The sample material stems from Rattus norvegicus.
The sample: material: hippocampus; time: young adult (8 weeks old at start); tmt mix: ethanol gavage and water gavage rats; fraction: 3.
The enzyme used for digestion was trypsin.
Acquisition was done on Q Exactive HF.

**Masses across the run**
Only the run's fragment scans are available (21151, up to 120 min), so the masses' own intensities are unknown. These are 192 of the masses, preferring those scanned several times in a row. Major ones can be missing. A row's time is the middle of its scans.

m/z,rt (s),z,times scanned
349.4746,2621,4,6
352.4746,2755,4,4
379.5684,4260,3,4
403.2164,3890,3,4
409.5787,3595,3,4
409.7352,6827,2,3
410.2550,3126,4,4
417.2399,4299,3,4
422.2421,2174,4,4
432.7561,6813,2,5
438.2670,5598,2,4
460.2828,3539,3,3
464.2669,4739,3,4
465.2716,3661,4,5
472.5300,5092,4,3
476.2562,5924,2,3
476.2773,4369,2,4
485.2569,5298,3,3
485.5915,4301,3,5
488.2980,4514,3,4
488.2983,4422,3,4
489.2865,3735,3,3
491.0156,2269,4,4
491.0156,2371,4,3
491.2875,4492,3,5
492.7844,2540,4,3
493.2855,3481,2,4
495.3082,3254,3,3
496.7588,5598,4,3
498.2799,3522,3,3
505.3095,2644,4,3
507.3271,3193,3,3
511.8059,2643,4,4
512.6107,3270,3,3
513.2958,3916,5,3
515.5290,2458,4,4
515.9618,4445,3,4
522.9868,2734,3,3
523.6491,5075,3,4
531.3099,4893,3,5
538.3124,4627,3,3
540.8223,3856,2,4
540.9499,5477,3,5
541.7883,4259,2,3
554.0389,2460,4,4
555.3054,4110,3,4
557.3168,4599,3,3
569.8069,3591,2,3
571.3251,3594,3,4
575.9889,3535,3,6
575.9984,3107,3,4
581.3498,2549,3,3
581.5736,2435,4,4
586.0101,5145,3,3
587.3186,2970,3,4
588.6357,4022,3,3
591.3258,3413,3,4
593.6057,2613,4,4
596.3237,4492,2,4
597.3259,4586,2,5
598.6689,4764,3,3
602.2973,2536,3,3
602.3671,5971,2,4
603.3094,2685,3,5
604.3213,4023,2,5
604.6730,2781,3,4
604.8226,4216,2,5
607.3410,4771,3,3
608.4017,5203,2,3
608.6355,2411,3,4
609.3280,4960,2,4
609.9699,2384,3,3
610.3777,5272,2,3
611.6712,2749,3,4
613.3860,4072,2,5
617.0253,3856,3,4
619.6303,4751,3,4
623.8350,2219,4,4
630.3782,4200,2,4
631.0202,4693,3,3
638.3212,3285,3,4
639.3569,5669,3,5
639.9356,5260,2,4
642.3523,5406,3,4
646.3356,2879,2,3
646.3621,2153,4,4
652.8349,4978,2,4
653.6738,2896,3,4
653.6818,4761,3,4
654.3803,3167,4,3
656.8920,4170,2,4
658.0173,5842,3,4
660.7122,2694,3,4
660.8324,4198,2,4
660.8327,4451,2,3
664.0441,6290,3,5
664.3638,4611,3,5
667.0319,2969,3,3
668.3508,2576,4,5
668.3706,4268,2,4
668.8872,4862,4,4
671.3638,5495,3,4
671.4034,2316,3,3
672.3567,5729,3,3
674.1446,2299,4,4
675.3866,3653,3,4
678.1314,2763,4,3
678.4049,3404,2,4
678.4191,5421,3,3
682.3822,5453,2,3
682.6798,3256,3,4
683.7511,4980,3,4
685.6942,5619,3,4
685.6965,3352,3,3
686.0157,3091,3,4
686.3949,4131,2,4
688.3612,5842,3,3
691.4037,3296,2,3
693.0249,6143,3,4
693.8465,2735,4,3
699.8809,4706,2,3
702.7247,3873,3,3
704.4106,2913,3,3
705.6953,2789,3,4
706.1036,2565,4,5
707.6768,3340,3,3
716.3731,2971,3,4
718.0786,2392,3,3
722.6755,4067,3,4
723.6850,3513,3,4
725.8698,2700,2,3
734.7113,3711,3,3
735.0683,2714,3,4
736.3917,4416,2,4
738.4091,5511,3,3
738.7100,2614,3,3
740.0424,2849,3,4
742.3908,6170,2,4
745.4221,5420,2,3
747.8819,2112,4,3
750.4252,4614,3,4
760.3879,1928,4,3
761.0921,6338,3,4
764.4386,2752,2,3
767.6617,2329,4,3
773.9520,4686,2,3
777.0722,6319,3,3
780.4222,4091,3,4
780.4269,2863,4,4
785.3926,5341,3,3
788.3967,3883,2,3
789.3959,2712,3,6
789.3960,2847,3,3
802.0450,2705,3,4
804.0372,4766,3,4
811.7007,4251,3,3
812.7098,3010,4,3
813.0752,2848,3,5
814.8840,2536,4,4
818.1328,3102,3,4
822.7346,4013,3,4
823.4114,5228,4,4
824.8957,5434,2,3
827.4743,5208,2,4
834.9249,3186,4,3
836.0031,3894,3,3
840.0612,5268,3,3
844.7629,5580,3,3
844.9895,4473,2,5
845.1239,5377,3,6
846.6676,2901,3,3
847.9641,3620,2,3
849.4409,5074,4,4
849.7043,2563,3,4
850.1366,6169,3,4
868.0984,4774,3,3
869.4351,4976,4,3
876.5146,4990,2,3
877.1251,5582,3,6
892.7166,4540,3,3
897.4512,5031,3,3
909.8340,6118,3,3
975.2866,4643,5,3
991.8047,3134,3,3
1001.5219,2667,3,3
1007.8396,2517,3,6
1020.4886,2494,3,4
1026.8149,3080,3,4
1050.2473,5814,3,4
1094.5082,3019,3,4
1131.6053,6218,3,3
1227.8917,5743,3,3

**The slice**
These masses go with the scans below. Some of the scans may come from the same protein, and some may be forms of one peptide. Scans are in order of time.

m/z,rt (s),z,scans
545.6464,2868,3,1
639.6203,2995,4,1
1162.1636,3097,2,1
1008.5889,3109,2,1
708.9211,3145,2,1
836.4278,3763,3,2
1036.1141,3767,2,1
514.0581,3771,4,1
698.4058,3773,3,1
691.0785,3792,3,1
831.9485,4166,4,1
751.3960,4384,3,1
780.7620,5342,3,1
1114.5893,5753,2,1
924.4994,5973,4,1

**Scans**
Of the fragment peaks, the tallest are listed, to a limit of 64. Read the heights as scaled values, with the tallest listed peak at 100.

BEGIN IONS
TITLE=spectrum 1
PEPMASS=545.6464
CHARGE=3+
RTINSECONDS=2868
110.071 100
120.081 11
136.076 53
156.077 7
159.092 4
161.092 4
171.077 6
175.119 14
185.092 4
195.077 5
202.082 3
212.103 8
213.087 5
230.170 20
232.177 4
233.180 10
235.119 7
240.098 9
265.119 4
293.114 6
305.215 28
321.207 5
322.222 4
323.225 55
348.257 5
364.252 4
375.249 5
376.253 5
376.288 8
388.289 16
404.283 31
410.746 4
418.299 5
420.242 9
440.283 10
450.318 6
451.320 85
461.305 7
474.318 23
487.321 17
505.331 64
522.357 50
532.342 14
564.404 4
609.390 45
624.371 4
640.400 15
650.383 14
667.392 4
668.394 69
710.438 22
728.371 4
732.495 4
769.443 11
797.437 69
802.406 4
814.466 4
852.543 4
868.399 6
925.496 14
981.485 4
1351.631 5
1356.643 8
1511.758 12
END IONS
Assignment: (tmtpro)-VTYEQTSAK(tmtpro)
Chance of being right: 99%
Labelled peaks: y1 (451.320), y2 (522.357), y3 (609.390), y4 (710.438), b1 (404.283), b2 (505.331), b3 (668.394), b4 (797.437), b5 (925.496), y5-H2O^2+ (410.746), b2-H2O (487.321), b3-H2O (650.383), a1 (376.288), a3 (640.400), a4 (769.443), TY internal (265.119), YE internal (293.114), immonium Y (136.076), intact tag (305.215)

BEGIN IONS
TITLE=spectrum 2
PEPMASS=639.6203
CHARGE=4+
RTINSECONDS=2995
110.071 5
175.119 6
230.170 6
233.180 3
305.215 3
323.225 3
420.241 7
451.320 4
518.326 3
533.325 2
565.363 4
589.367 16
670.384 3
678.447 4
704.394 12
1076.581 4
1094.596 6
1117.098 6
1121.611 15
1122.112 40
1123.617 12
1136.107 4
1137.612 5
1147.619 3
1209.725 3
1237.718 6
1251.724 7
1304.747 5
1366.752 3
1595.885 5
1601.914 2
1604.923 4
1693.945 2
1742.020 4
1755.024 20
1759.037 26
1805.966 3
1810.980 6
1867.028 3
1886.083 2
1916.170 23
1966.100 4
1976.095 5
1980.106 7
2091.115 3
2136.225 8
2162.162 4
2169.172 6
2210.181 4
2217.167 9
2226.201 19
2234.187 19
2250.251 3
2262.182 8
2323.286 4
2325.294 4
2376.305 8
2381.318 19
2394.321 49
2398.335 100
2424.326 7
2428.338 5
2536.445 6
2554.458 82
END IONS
Assignment: (tmtpro)-DLHSK(tmtpro)N(deam)K(tmtpro)DDLTLSR
Chance of being right: 90%
Labelled peaks: y1 (175.119), y5 (589.367), y6 (704.394), y8 (1251.724), y9 (1366.752), y11 (1886.083), y13 (2136.225), b1 (420.241), b2 (533.325), b3 (670.384), b6 (1304.747), immonium H (110.071), intact tag (305.215)

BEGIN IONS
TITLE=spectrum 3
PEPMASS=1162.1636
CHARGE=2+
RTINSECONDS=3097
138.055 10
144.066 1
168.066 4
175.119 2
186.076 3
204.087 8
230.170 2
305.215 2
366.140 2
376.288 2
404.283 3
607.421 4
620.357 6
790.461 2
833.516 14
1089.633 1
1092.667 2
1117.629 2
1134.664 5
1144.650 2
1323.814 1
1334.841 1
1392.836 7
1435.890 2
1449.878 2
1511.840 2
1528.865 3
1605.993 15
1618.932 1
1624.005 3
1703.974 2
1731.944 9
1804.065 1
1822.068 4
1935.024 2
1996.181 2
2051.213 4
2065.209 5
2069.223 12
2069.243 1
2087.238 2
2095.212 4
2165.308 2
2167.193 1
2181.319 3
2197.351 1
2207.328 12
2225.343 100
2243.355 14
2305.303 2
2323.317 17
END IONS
Assignment: (tmtpro)-VTDGITK(tmtpro)S(ph)PEK(tmtpro)R
Chance of being right: 99%
Labelled peaks: y1 (175.119), y2 (607.421), y4 (833.516), y9 (1703.974), b1 (404.283), b3 (620.357), b5 (790.461), b7 (1323.814), y6-H3PO4 (1334.841), y7-H3PO4 (1435.890), y9-H3PO4 (1605.993), y11-H3PO4 (1822.068), b8-H3PO4 (1392.836), b10-H3PO4 (1618.932), a1 (376.288), prec (2323.317), intact tag (305.215)

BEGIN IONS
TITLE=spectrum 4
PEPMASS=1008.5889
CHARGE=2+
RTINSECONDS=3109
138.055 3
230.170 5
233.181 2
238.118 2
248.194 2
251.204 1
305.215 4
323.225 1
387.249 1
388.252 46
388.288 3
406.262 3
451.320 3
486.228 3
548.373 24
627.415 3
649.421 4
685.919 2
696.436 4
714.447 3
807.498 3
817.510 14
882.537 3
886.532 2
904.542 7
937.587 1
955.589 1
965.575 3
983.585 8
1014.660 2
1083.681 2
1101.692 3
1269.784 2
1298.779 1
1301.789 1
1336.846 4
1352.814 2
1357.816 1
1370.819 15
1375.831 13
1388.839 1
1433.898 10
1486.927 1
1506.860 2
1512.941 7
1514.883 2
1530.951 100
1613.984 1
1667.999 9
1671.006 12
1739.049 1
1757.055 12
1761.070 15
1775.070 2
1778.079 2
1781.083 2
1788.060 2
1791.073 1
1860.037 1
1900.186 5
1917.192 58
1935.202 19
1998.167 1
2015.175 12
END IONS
Assignment: (tmtpro)-T(ph)PPK(tmtpro)SPATPK(tmtpro)
Chance of being right: 99%
Labelled peaks: y1 (451.320), y2 (548.373), y3 (649.421), y5 (817.510), y6 (904.542), y7 (1336.846), y8 (1433.898), y9 (1530.951), b1 (486.228), y6-H2O (886.532), y9-H2O (1512.941), b4-H3PO4 (1014.660), b5-H3PO4 (1101.692), b7-H3PO4 (1269.784), b8-H3PO4 (1370.819), b8-H3PO4^2+ (685.919), PPK(tmtpro) internal (627.415), PPK(tmtpro)S internal (714.447), PPK(tmtpro)SPA internal (882.537), intact tag (305.215)

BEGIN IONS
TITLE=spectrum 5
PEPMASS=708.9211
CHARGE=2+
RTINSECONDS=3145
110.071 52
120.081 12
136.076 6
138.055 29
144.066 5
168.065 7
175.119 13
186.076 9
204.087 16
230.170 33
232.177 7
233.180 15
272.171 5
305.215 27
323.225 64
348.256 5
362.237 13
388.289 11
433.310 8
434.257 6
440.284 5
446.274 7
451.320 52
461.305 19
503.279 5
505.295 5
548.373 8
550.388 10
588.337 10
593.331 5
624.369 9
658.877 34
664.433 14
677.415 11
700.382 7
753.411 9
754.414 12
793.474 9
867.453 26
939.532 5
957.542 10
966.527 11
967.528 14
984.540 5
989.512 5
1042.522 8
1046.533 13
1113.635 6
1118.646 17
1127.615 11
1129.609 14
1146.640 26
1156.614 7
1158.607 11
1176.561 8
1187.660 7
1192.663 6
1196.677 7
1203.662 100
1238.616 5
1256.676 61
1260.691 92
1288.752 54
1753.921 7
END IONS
Assignment: (tmtpro)-GVYENVK(tmtpro)
Chance of being right: 99%
Labelled peaks: y1 (451.320), y2 (550.388), y3 (664.433), y4 (793.474), b1 (362.237), b2 (461.305), b3 (624.369), b4 (753.411), b5 (867.453), b6 (966.527), a2 (433.310), immonium Y (136.076), intact tag (305.215)

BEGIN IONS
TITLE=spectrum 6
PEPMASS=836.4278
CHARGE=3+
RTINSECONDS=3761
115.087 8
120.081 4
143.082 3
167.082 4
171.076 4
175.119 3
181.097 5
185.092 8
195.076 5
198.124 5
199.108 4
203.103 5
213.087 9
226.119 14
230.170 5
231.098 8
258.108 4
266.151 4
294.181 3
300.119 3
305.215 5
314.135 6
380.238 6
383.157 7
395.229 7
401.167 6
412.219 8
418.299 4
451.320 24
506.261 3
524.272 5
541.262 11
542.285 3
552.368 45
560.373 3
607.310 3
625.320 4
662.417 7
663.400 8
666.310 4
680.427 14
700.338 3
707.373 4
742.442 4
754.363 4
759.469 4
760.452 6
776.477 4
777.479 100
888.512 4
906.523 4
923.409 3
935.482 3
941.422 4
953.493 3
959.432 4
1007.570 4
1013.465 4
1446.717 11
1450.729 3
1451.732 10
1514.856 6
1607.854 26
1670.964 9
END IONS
Assignment: ETSTPSVQEPTLTETEPQTK(tmtpro)
Chance of being right: 90%
Labelled peaks: y1 (451.320), y2 (552.368), y3 (680.427), y4 (777.479), y5 (906.523), y6 (1007.570), b2 (231.098), b9 (959.432), y3-H2O (662.417), y3-NH3 (663.400), y4-H2O (759.469), y4-NH3 (760.452), y4-H2O^2+ (380.238), y5-H2O (888.512), b2-H2O (213.087), b3-H2O (300.119), b4-H2O (401.167), b9-H2O (941.422), a2 (203.103), PS-H2O internal (167.082), TP-H2O internal (181.097), PS internal (185.092), PQ-CO internal (198.124), TP internal (199.108), PQ internal (226.119), QE internal (258.108), PSVQ internal (412.219), PSVQE internal (541.262), PTLTE internal (542.285), intact tag (305.215)

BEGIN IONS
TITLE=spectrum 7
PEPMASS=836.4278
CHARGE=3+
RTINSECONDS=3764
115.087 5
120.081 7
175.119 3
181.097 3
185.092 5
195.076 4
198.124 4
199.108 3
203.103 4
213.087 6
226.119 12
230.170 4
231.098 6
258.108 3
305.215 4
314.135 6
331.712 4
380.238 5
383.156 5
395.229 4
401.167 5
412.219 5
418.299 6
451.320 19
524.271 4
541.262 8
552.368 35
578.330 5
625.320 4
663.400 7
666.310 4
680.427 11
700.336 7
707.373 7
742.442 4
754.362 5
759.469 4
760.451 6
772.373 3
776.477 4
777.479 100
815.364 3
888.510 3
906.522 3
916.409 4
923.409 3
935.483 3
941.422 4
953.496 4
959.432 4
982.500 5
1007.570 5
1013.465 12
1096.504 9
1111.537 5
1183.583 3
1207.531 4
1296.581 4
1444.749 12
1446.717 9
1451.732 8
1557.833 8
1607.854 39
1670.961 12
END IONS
Same precursor as scan 6 and at about the same time. The peaks in common include scan 6's b2, b9, y1, y2, y3, y4, y5 and y6.
Assignment: ETSTPSVQEPTLTETEPQTK(tmtpro)
Chance of being right: 90%
Labelled peaks: y1 (451.320), y2 (552.368), y3 (680.427), y4 (777.479), y5 (906.522), y6 (1007.570), b2 (231.098), b9 (959.432), y3-NH3 (663.400), y3-H2O^2+ (331.712), y4-H2O (759.469), y4-NH3 (760.451), y4-H2O^2+ (380.238), y5-H2O (888.510), b2-H2O (213.087), b4-H2O (401.167), b9-H2O (941.422), a2 (203.103), TP-H2O internal (181.097), PS internal (185.092), PQ-CO internal (198.124), TP internal (199.108), PQ internal (226.119), QE internal (258.108), PSVQ internal (412.219), PSVQE internal (541.262), intact tag (305.215)

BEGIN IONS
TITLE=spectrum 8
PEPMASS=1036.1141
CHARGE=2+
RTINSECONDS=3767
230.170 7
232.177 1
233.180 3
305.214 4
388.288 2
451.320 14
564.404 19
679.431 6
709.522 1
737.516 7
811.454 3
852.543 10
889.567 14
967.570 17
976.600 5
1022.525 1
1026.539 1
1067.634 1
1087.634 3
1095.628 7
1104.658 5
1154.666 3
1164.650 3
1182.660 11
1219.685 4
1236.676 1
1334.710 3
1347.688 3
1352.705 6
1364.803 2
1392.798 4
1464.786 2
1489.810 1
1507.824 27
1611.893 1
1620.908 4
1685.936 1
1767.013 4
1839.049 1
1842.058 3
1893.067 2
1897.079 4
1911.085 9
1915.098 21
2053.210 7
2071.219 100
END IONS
Assignment: (tmtpro)-K(tmtpro)DDQSPLDIK(tmtpro)
Chance of being right: 99%
Labelled peaks: y1 (451.320), y2 (564.404), y3 (679.431), y5 (889.567), y6 (976.600), y7 (1104.658), y8 (1219.685), y9 (1334.710), b1 (737.516), b2 (852.543), b3 (967.570), b4 (1095.628), b5 (1182.660), b7 (1392.798), b8 (1507.824), b9 (1620.908), y7-NH3 (1087.634), b5-H2O (1164.650), b8-H2O (1489.810), a1 (709.522), a4 (1067.634), a5 (1154.666), a7 (1364.803), prec (2071.219), intact tag (305.214)

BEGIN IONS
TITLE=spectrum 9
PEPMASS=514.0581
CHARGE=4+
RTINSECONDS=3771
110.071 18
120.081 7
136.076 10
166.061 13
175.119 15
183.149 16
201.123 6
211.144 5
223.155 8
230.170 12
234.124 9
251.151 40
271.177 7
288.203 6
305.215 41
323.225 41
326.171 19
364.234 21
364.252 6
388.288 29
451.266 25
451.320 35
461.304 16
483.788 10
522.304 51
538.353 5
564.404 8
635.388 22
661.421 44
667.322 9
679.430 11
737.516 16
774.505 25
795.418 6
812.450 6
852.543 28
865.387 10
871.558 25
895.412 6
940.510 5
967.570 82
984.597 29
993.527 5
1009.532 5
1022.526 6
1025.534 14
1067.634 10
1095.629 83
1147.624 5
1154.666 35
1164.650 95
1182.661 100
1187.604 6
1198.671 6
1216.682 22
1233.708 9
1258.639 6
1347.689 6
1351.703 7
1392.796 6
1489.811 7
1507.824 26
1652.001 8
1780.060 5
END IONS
Against scan 8, the neutral mass is about 18.01 Da lighter. The peaks in common include that scan's b1, b2, b3, b4, b5, b7, y1 and y2. Moved by the same mass: that scan's b8 to 1489.811, y3 to 661.421, y5 to 871.558.
Assignment: (tmtpro)-K(tmtpro)DDQSPLD(-h2o)IK(tmtpro)
Chance of being right: 90%
Labelled peaks: y1 (451.320), y2 (564.404), y3 (661.421), y4 (774.505), y5 (871.558), b1 (737.516), b2 (852.543), b3 (967.570), b4 (1095.629), b5 (1182.661), b7 (1392.796), b8 (1489.811), b5-H2O (1164.650), a4 (1067.634), a5 (1154.666), PL-CO internal (183.149), PL internal (211.144), intact tag (305.215)

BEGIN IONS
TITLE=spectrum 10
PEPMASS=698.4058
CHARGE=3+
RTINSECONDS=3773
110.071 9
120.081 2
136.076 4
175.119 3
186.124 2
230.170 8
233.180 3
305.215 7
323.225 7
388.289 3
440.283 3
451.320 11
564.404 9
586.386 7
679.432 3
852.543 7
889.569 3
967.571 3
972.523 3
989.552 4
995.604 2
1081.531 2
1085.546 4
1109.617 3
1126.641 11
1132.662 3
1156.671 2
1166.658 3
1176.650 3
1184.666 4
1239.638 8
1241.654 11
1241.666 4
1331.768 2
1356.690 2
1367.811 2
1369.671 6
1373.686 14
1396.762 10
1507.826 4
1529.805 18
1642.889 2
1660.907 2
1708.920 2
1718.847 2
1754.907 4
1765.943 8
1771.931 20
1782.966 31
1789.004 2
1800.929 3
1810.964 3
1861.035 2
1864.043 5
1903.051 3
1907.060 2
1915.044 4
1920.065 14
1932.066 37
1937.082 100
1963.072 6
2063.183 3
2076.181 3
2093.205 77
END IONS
Assignment: (tmtpro)-K(tmtpro)DDQSPLDIK(tmtpro) + a sodium ion in place of a proton (+21.982 Da) (site open)
Chance of being right: 40%
Labelled peaks: y1 (451.320), y2 (564.404), y3 (679.432), y5 (889.569), y8 (1241.666), y9 (1356.690), b2 (852.543), b3 (989.552), b8 (1529.805), b9 (1642.889), b3-NH3 (972.523), b7-H2O (1396.762), prec (2093.205), intact tag (305.215)

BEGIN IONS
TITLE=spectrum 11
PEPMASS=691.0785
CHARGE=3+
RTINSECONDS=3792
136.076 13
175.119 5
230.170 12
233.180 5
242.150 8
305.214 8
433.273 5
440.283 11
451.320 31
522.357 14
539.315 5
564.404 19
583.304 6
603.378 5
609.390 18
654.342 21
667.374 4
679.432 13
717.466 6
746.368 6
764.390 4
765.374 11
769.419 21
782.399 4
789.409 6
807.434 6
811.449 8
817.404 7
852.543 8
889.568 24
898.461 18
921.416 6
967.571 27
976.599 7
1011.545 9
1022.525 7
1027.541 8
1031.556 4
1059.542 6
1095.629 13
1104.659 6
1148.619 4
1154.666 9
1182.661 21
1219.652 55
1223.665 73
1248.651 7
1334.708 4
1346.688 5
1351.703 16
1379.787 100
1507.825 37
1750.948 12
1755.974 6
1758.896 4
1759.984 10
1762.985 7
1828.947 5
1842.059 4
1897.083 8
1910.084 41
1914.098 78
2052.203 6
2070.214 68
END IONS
The same neutral mass as scan 8, at another charge and at about the same time. The peaks in common include that scan's b8, y1, y2, y3, y5, y6, y7 and y9.
Assignment: (tmtpro)-K(tmtpro)DDQSPLDIK(tmtpro)
Chance of being right: 99%
Labelled peaks: y1 (451.320), y2 (564.404), y3 (679.432), y5 (889.568), y6 (976.599), y7 (1104.659), y9 (1334.708), b2 (852.543), b3 (967.571), b4 (1095.629), b5 (1182.661), b8 (1507.825), b4-H2O^2+ (539.315), a5 (1154.666), intact tag (305.214)
Likely co-fragmented peptide: (tmtpro)-IQAYDYLEC(cam)SAK(tmtpro), charge 3, m/z 690.37; its peaks: y2 (522.357), y3 (609.390), y4 (769.419), y5 (898.461), y6 (1011.545)

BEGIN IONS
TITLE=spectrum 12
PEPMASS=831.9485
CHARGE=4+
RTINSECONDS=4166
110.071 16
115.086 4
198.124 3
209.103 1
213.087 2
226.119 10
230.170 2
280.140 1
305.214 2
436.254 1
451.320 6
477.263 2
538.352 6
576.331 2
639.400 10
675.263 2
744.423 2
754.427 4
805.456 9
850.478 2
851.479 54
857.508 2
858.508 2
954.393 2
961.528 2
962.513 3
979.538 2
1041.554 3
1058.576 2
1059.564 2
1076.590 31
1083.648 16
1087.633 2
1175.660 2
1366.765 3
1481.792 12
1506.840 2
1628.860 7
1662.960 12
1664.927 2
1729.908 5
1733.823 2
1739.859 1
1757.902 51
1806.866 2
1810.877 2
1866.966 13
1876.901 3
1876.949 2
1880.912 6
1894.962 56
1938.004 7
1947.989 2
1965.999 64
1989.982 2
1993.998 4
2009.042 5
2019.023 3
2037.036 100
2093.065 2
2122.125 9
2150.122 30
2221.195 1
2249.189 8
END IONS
Assignment: (tmtpro)-MQSK(tmtpro)PGEDFEHAALVPQPDTSK(tmtpro)
Chance of being right: 99%
Labelled peaks: y1 (451.320), y2 (538.352), y3 (639.400), y4 (754.427), y5 (851.479), y6 (979.538), y7 (1076.590), y8 (1175.660), b1 (436.254), b4 (1083.648), b7 (1366.765), b8 (1481.792), b9 (1628.860), b10 (1757.902), b11 (1894.962), b12 (1965.999), b13 (2037.036), b14 (2150.122), b15 (2249.189), y6-H2O (961.528), y6-NH3 (962.513), y7-H2O (1058.576), y7-NH3 (1059.564), b11-H2O (1876.949), b12-H2O (1947.989), b13-H2O (2019.023), a10 (1729.908), a11 (1866.966), a12 (1938.004), a13 (2009.042), a14 (2122.125), a15 (2221.195), PQ-CO internal (198.124), HA internal (209.103), PD internal (213.087), PQ internal (226.119), HAA internal (280.140), PGEDFE internal (675.263), immonium H (110.071), intact tag (305.214)

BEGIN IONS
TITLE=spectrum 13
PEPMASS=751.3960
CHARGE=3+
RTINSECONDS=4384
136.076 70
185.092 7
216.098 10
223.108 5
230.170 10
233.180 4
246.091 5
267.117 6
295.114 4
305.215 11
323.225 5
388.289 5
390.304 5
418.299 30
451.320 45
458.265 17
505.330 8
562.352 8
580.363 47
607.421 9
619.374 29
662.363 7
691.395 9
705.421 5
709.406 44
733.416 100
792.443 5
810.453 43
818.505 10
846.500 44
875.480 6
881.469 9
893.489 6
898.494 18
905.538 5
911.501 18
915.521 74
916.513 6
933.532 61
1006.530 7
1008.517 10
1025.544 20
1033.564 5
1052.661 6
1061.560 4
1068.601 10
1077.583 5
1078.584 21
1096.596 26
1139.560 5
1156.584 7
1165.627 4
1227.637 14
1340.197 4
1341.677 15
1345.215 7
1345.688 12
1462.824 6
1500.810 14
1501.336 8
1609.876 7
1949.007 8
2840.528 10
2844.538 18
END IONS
Assignment: (tmtpro)-ISNNLSYMNTTEEK(tmtpro)
Chance of being right: 99%
Labelled peaks: y1 (451.320), y2 (580.363), y3 (709.406), y4 (810.453), y5 (911.501), y6 (1025.544), y7 (1156.584), b1 (418.299), b2 (505.330), b3 (619.374), b4 (733.416), b5 (846.500), b6 (933.532), b7 (1096.596), b8 (1227.637), b9 (1341.677), y2-H2O (562.352), y3-H2O (691.395), y4-H2O (792.443), y5-H2O (893.489), y6-NH3 (1008.517), y7-NH3 (1139.560), b6-H2O (915.521), b6-NH3 (916.513), b7-H2O (1078.584), a1 (390.304), a4 (705.421), a5 (818.505), a6 (905.538), a7 (1068.601), NT internal (216.098), MN internal (246.091), immonium Y (136.076), intact tag (305.215)

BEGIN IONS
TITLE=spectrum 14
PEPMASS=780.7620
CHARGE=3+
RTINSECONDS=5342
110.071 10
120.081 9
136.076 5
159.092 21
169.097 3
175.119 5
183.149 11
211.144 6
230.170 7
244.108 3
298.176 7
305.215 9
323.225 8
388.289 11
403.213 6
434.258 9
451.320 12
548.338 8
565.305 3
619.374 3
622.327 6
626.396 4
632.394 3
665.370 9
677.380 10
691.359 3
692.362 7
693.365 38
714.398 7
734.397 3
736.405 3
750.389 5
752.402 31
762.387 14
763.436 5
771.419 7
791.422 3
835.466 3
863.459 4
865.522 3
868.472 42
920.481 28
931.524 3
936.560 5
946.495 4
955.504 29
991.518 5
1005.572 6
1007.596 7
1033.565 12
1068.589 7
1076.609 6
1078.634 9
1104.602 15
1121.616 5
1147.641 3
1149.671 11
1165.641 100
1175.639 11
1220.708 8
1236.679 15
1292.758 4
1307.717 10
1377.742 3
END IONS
Assignment: K(tmtpro)DEWGLAAPISPGPLTPMR
Chance of being right: 98%
Labelled peaks: y1 (175.119), y3 (403.213), y6 (714.398), y7 (771.419), y8 (868.472), y9 (955.504), y10 (1068.589), y11 (1165.641), y12 (1236.679), y13 (1307.717), b2 (548.338), b3 (677.380), b4 (863.459), b5 (920.481), b6 (1033.565), b7 (1104.602), b8 (1175.639), y11-H2O (1147.641), a4 (835.466), a6 (1005.572), a7 (1076.609), AP internal (169.097), PI-CO internal (183.149), PI internal (211.144), WG internal (244.108), PIS internal (298.176), immonium W (159.092), intact tag (305.215)

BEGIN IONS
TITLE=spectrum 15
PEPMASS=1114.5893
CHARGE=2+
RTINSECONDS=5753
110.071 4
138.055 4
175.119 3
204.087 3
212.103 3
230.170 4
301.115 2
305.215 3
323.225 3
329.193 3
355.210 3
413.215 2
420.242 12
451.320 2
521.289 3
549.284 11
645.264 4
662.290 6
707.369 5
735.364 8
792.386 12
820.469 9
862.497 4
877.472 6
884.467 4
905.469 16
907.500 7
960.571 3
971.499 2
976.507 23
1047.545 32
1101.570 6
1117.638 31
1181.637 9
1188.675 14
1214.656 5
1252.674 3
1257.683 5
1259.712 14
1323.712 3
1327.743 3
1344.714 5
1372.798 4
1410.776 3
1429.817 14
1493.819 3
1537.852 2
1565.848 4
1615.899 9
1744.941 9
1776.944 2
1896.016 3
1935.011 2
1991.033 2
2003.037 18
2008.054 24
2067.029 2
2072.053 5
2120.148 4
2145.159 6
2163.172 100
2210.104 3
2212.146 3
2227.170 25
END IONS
Assignment: (tmtpro)-DEWGLAAPISPGPLTPM(ox)R
Chance of being right: 99%
Labelled peaks: y1 (175.119), y8 (884.467), y9 (971.499), y11 (1181.637), y12 (1252.674), y13 (1323.712), y15 (1493.819), b1 (420.242), b2 (549.284), b3 (735.364), b4 (792.386), b5 (905.469), b6 (976.507), b7 (1047.545), b9 (1257.683), b10 (1344.714), y3-CH4SO (355.210), y8-CH4SO (820.469), y9-CH4SO (907.500), y11-CH4SO (1117.638), y12-CH4SO (1188.675), y13-CH4SO (1259.712), y14-CH4SO (1372.798), y15-CH4SO (1429.817), y16-CH4SO (1615.899), y17-CH4SO (1744.941), a2 (521.289), a3 (707.369), a5 (877.472), intact tag (305.215)

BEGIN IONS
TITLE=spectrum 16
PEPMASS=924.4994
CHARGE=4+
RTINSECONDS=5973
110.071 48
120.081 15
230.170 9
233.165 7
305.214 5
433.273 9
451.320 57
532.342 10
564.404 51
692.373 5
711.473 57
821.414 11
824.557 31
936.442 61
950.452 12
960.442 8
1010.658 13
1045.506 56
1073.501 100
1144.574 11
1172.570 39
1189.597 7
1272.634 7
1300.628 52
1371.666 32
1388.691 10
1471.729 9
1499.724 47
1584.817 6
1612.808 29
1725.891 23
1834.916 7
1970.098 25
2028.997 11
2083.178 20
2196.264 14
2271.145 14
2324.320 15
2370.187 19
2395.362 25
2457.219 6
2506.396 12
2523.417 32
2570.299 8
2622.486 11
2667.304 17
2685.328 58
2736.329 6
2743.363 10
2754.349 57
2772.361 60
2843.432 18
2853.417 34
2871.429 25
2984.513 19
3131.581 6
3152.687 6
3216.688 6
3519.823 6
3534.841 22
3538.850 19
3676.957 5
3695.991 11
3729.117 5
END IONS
Assignment: (tmtpro)-QVC(cam)EDHVQAQILPFREDSLDSVLFLK(tmtpro)
Chance of being right: 99%
Labelled peaks: y1 (451.320), y2 (564.404), y3 (711.473), y4 (824.557), y6 (1010.658), y14 (1970.098), y15 (2083.178), y16 (2196.264), y17 (2324.320), y18 (2395.362), y19 (2523.417), y20 (2622.486), b1 (433.273), b2 (532.342), b3 (692.373), b4 (821.414), b5 (936.442), b6 (1073.501), b7 (1172.570), b8 (1300.628), b9 (1371.666), b10 (1499.724), b11 (1612.808), b12 (1725.891), b17 (2370.187), b18 (2457.219), b19 (2570.299), b20 (2685.328), b21 (2772.361), b22 (2871.429), b23 (2984.513), b24 (3131.581), y19-NH3 (2506.396), b20-H2O (2667.304), b21-H2O (2754.349), b22-H2O (2853.417), a6 (1045.506), a7 (1144.574), a8 (1272.634), a10 (1471.729), a11 (1584.817), a22 (2843.432), immonium H (110.071), immonium F (120.081), intact tag (305.214)

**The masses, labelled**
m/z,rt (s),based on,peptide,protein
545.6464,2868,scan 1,(tmtpro)-VTYEQTSAK(tmtpro),Map2
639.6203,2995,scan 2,(tmtpro)-DLHSK(tmtpro)N(deam)K(tmtpro)DDLTLSR,Map2
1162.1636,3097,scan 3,(tmtpro)-VTDGITK(tmtpro)S(ph)PEK(tmtpro)R,Map2
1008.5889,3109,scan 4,(tmtpro)-T(ph)PPK(tmtpro)SPATPK(tmtpro),Map2
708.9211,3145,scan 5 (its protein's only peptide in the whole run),(tmtpro)-GVYENVK(tmtpro),Rhbdf1 (rests on one peptide)
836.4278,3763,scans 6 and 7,ETSTPSVQEPTLTETEPQTK(tmtpro),Map2
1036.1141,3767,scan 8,(tmtpro)-K(tmtpro)DDQSPLDIK(tmtpro),Map2
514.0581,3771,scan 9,(tmtpro)-K(tmtpro)DDQSPLD(-h2o)IK(tmtpro),Map2
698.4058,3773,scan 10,(tmtpro)-K(tmtpro)DDQSPLDIK(tmtpro) with a sodium ion in place of a proton (+21.982 Da) (unlocalised) (only a guess),"Map2, if the peptide is right"
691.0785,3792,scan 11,(tmtpro)-K(tmtpro)DDQSPLDIK(tmtpro),Map2
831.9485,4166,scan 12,(tmtpro)-MQSK(tmtpro)PGEDFEHAALVPQPDTSK(tmtpro),Map2
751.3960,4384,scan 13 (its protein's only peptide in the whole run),(tmtpro)-ISNNLSYMNTTEEK(tmtpro),Usp32 (rests on one peptide)
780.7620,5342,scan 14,K(tmtpro)DEWGLAAPISPGPLTPMR,Map2
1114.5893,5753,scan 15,(tmtpro)-DEWGLAAPISPGPLTPM(ox)R,Map2
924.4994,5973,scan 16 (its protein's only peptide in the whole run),(tmtpro)-QVC(cam)EDHVQAQILPFREDSLDSVLFLK(tmtpro),Cul4a (rests on one peptide)

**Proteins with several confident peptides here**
- Scans 1, 2, 3, 4, 6, 7, 8, 9, 11, 12, 14 and 15: 9 peptides of Microtubule-associated protein 2 (Map2, P15146). These scans cover residues 184-205, 275-293, 422-441, 675-688, 997-1005, 1047-1056, 1534-1545 and 1652-1661 of its 1861 residues. Scan 10 may belong here too.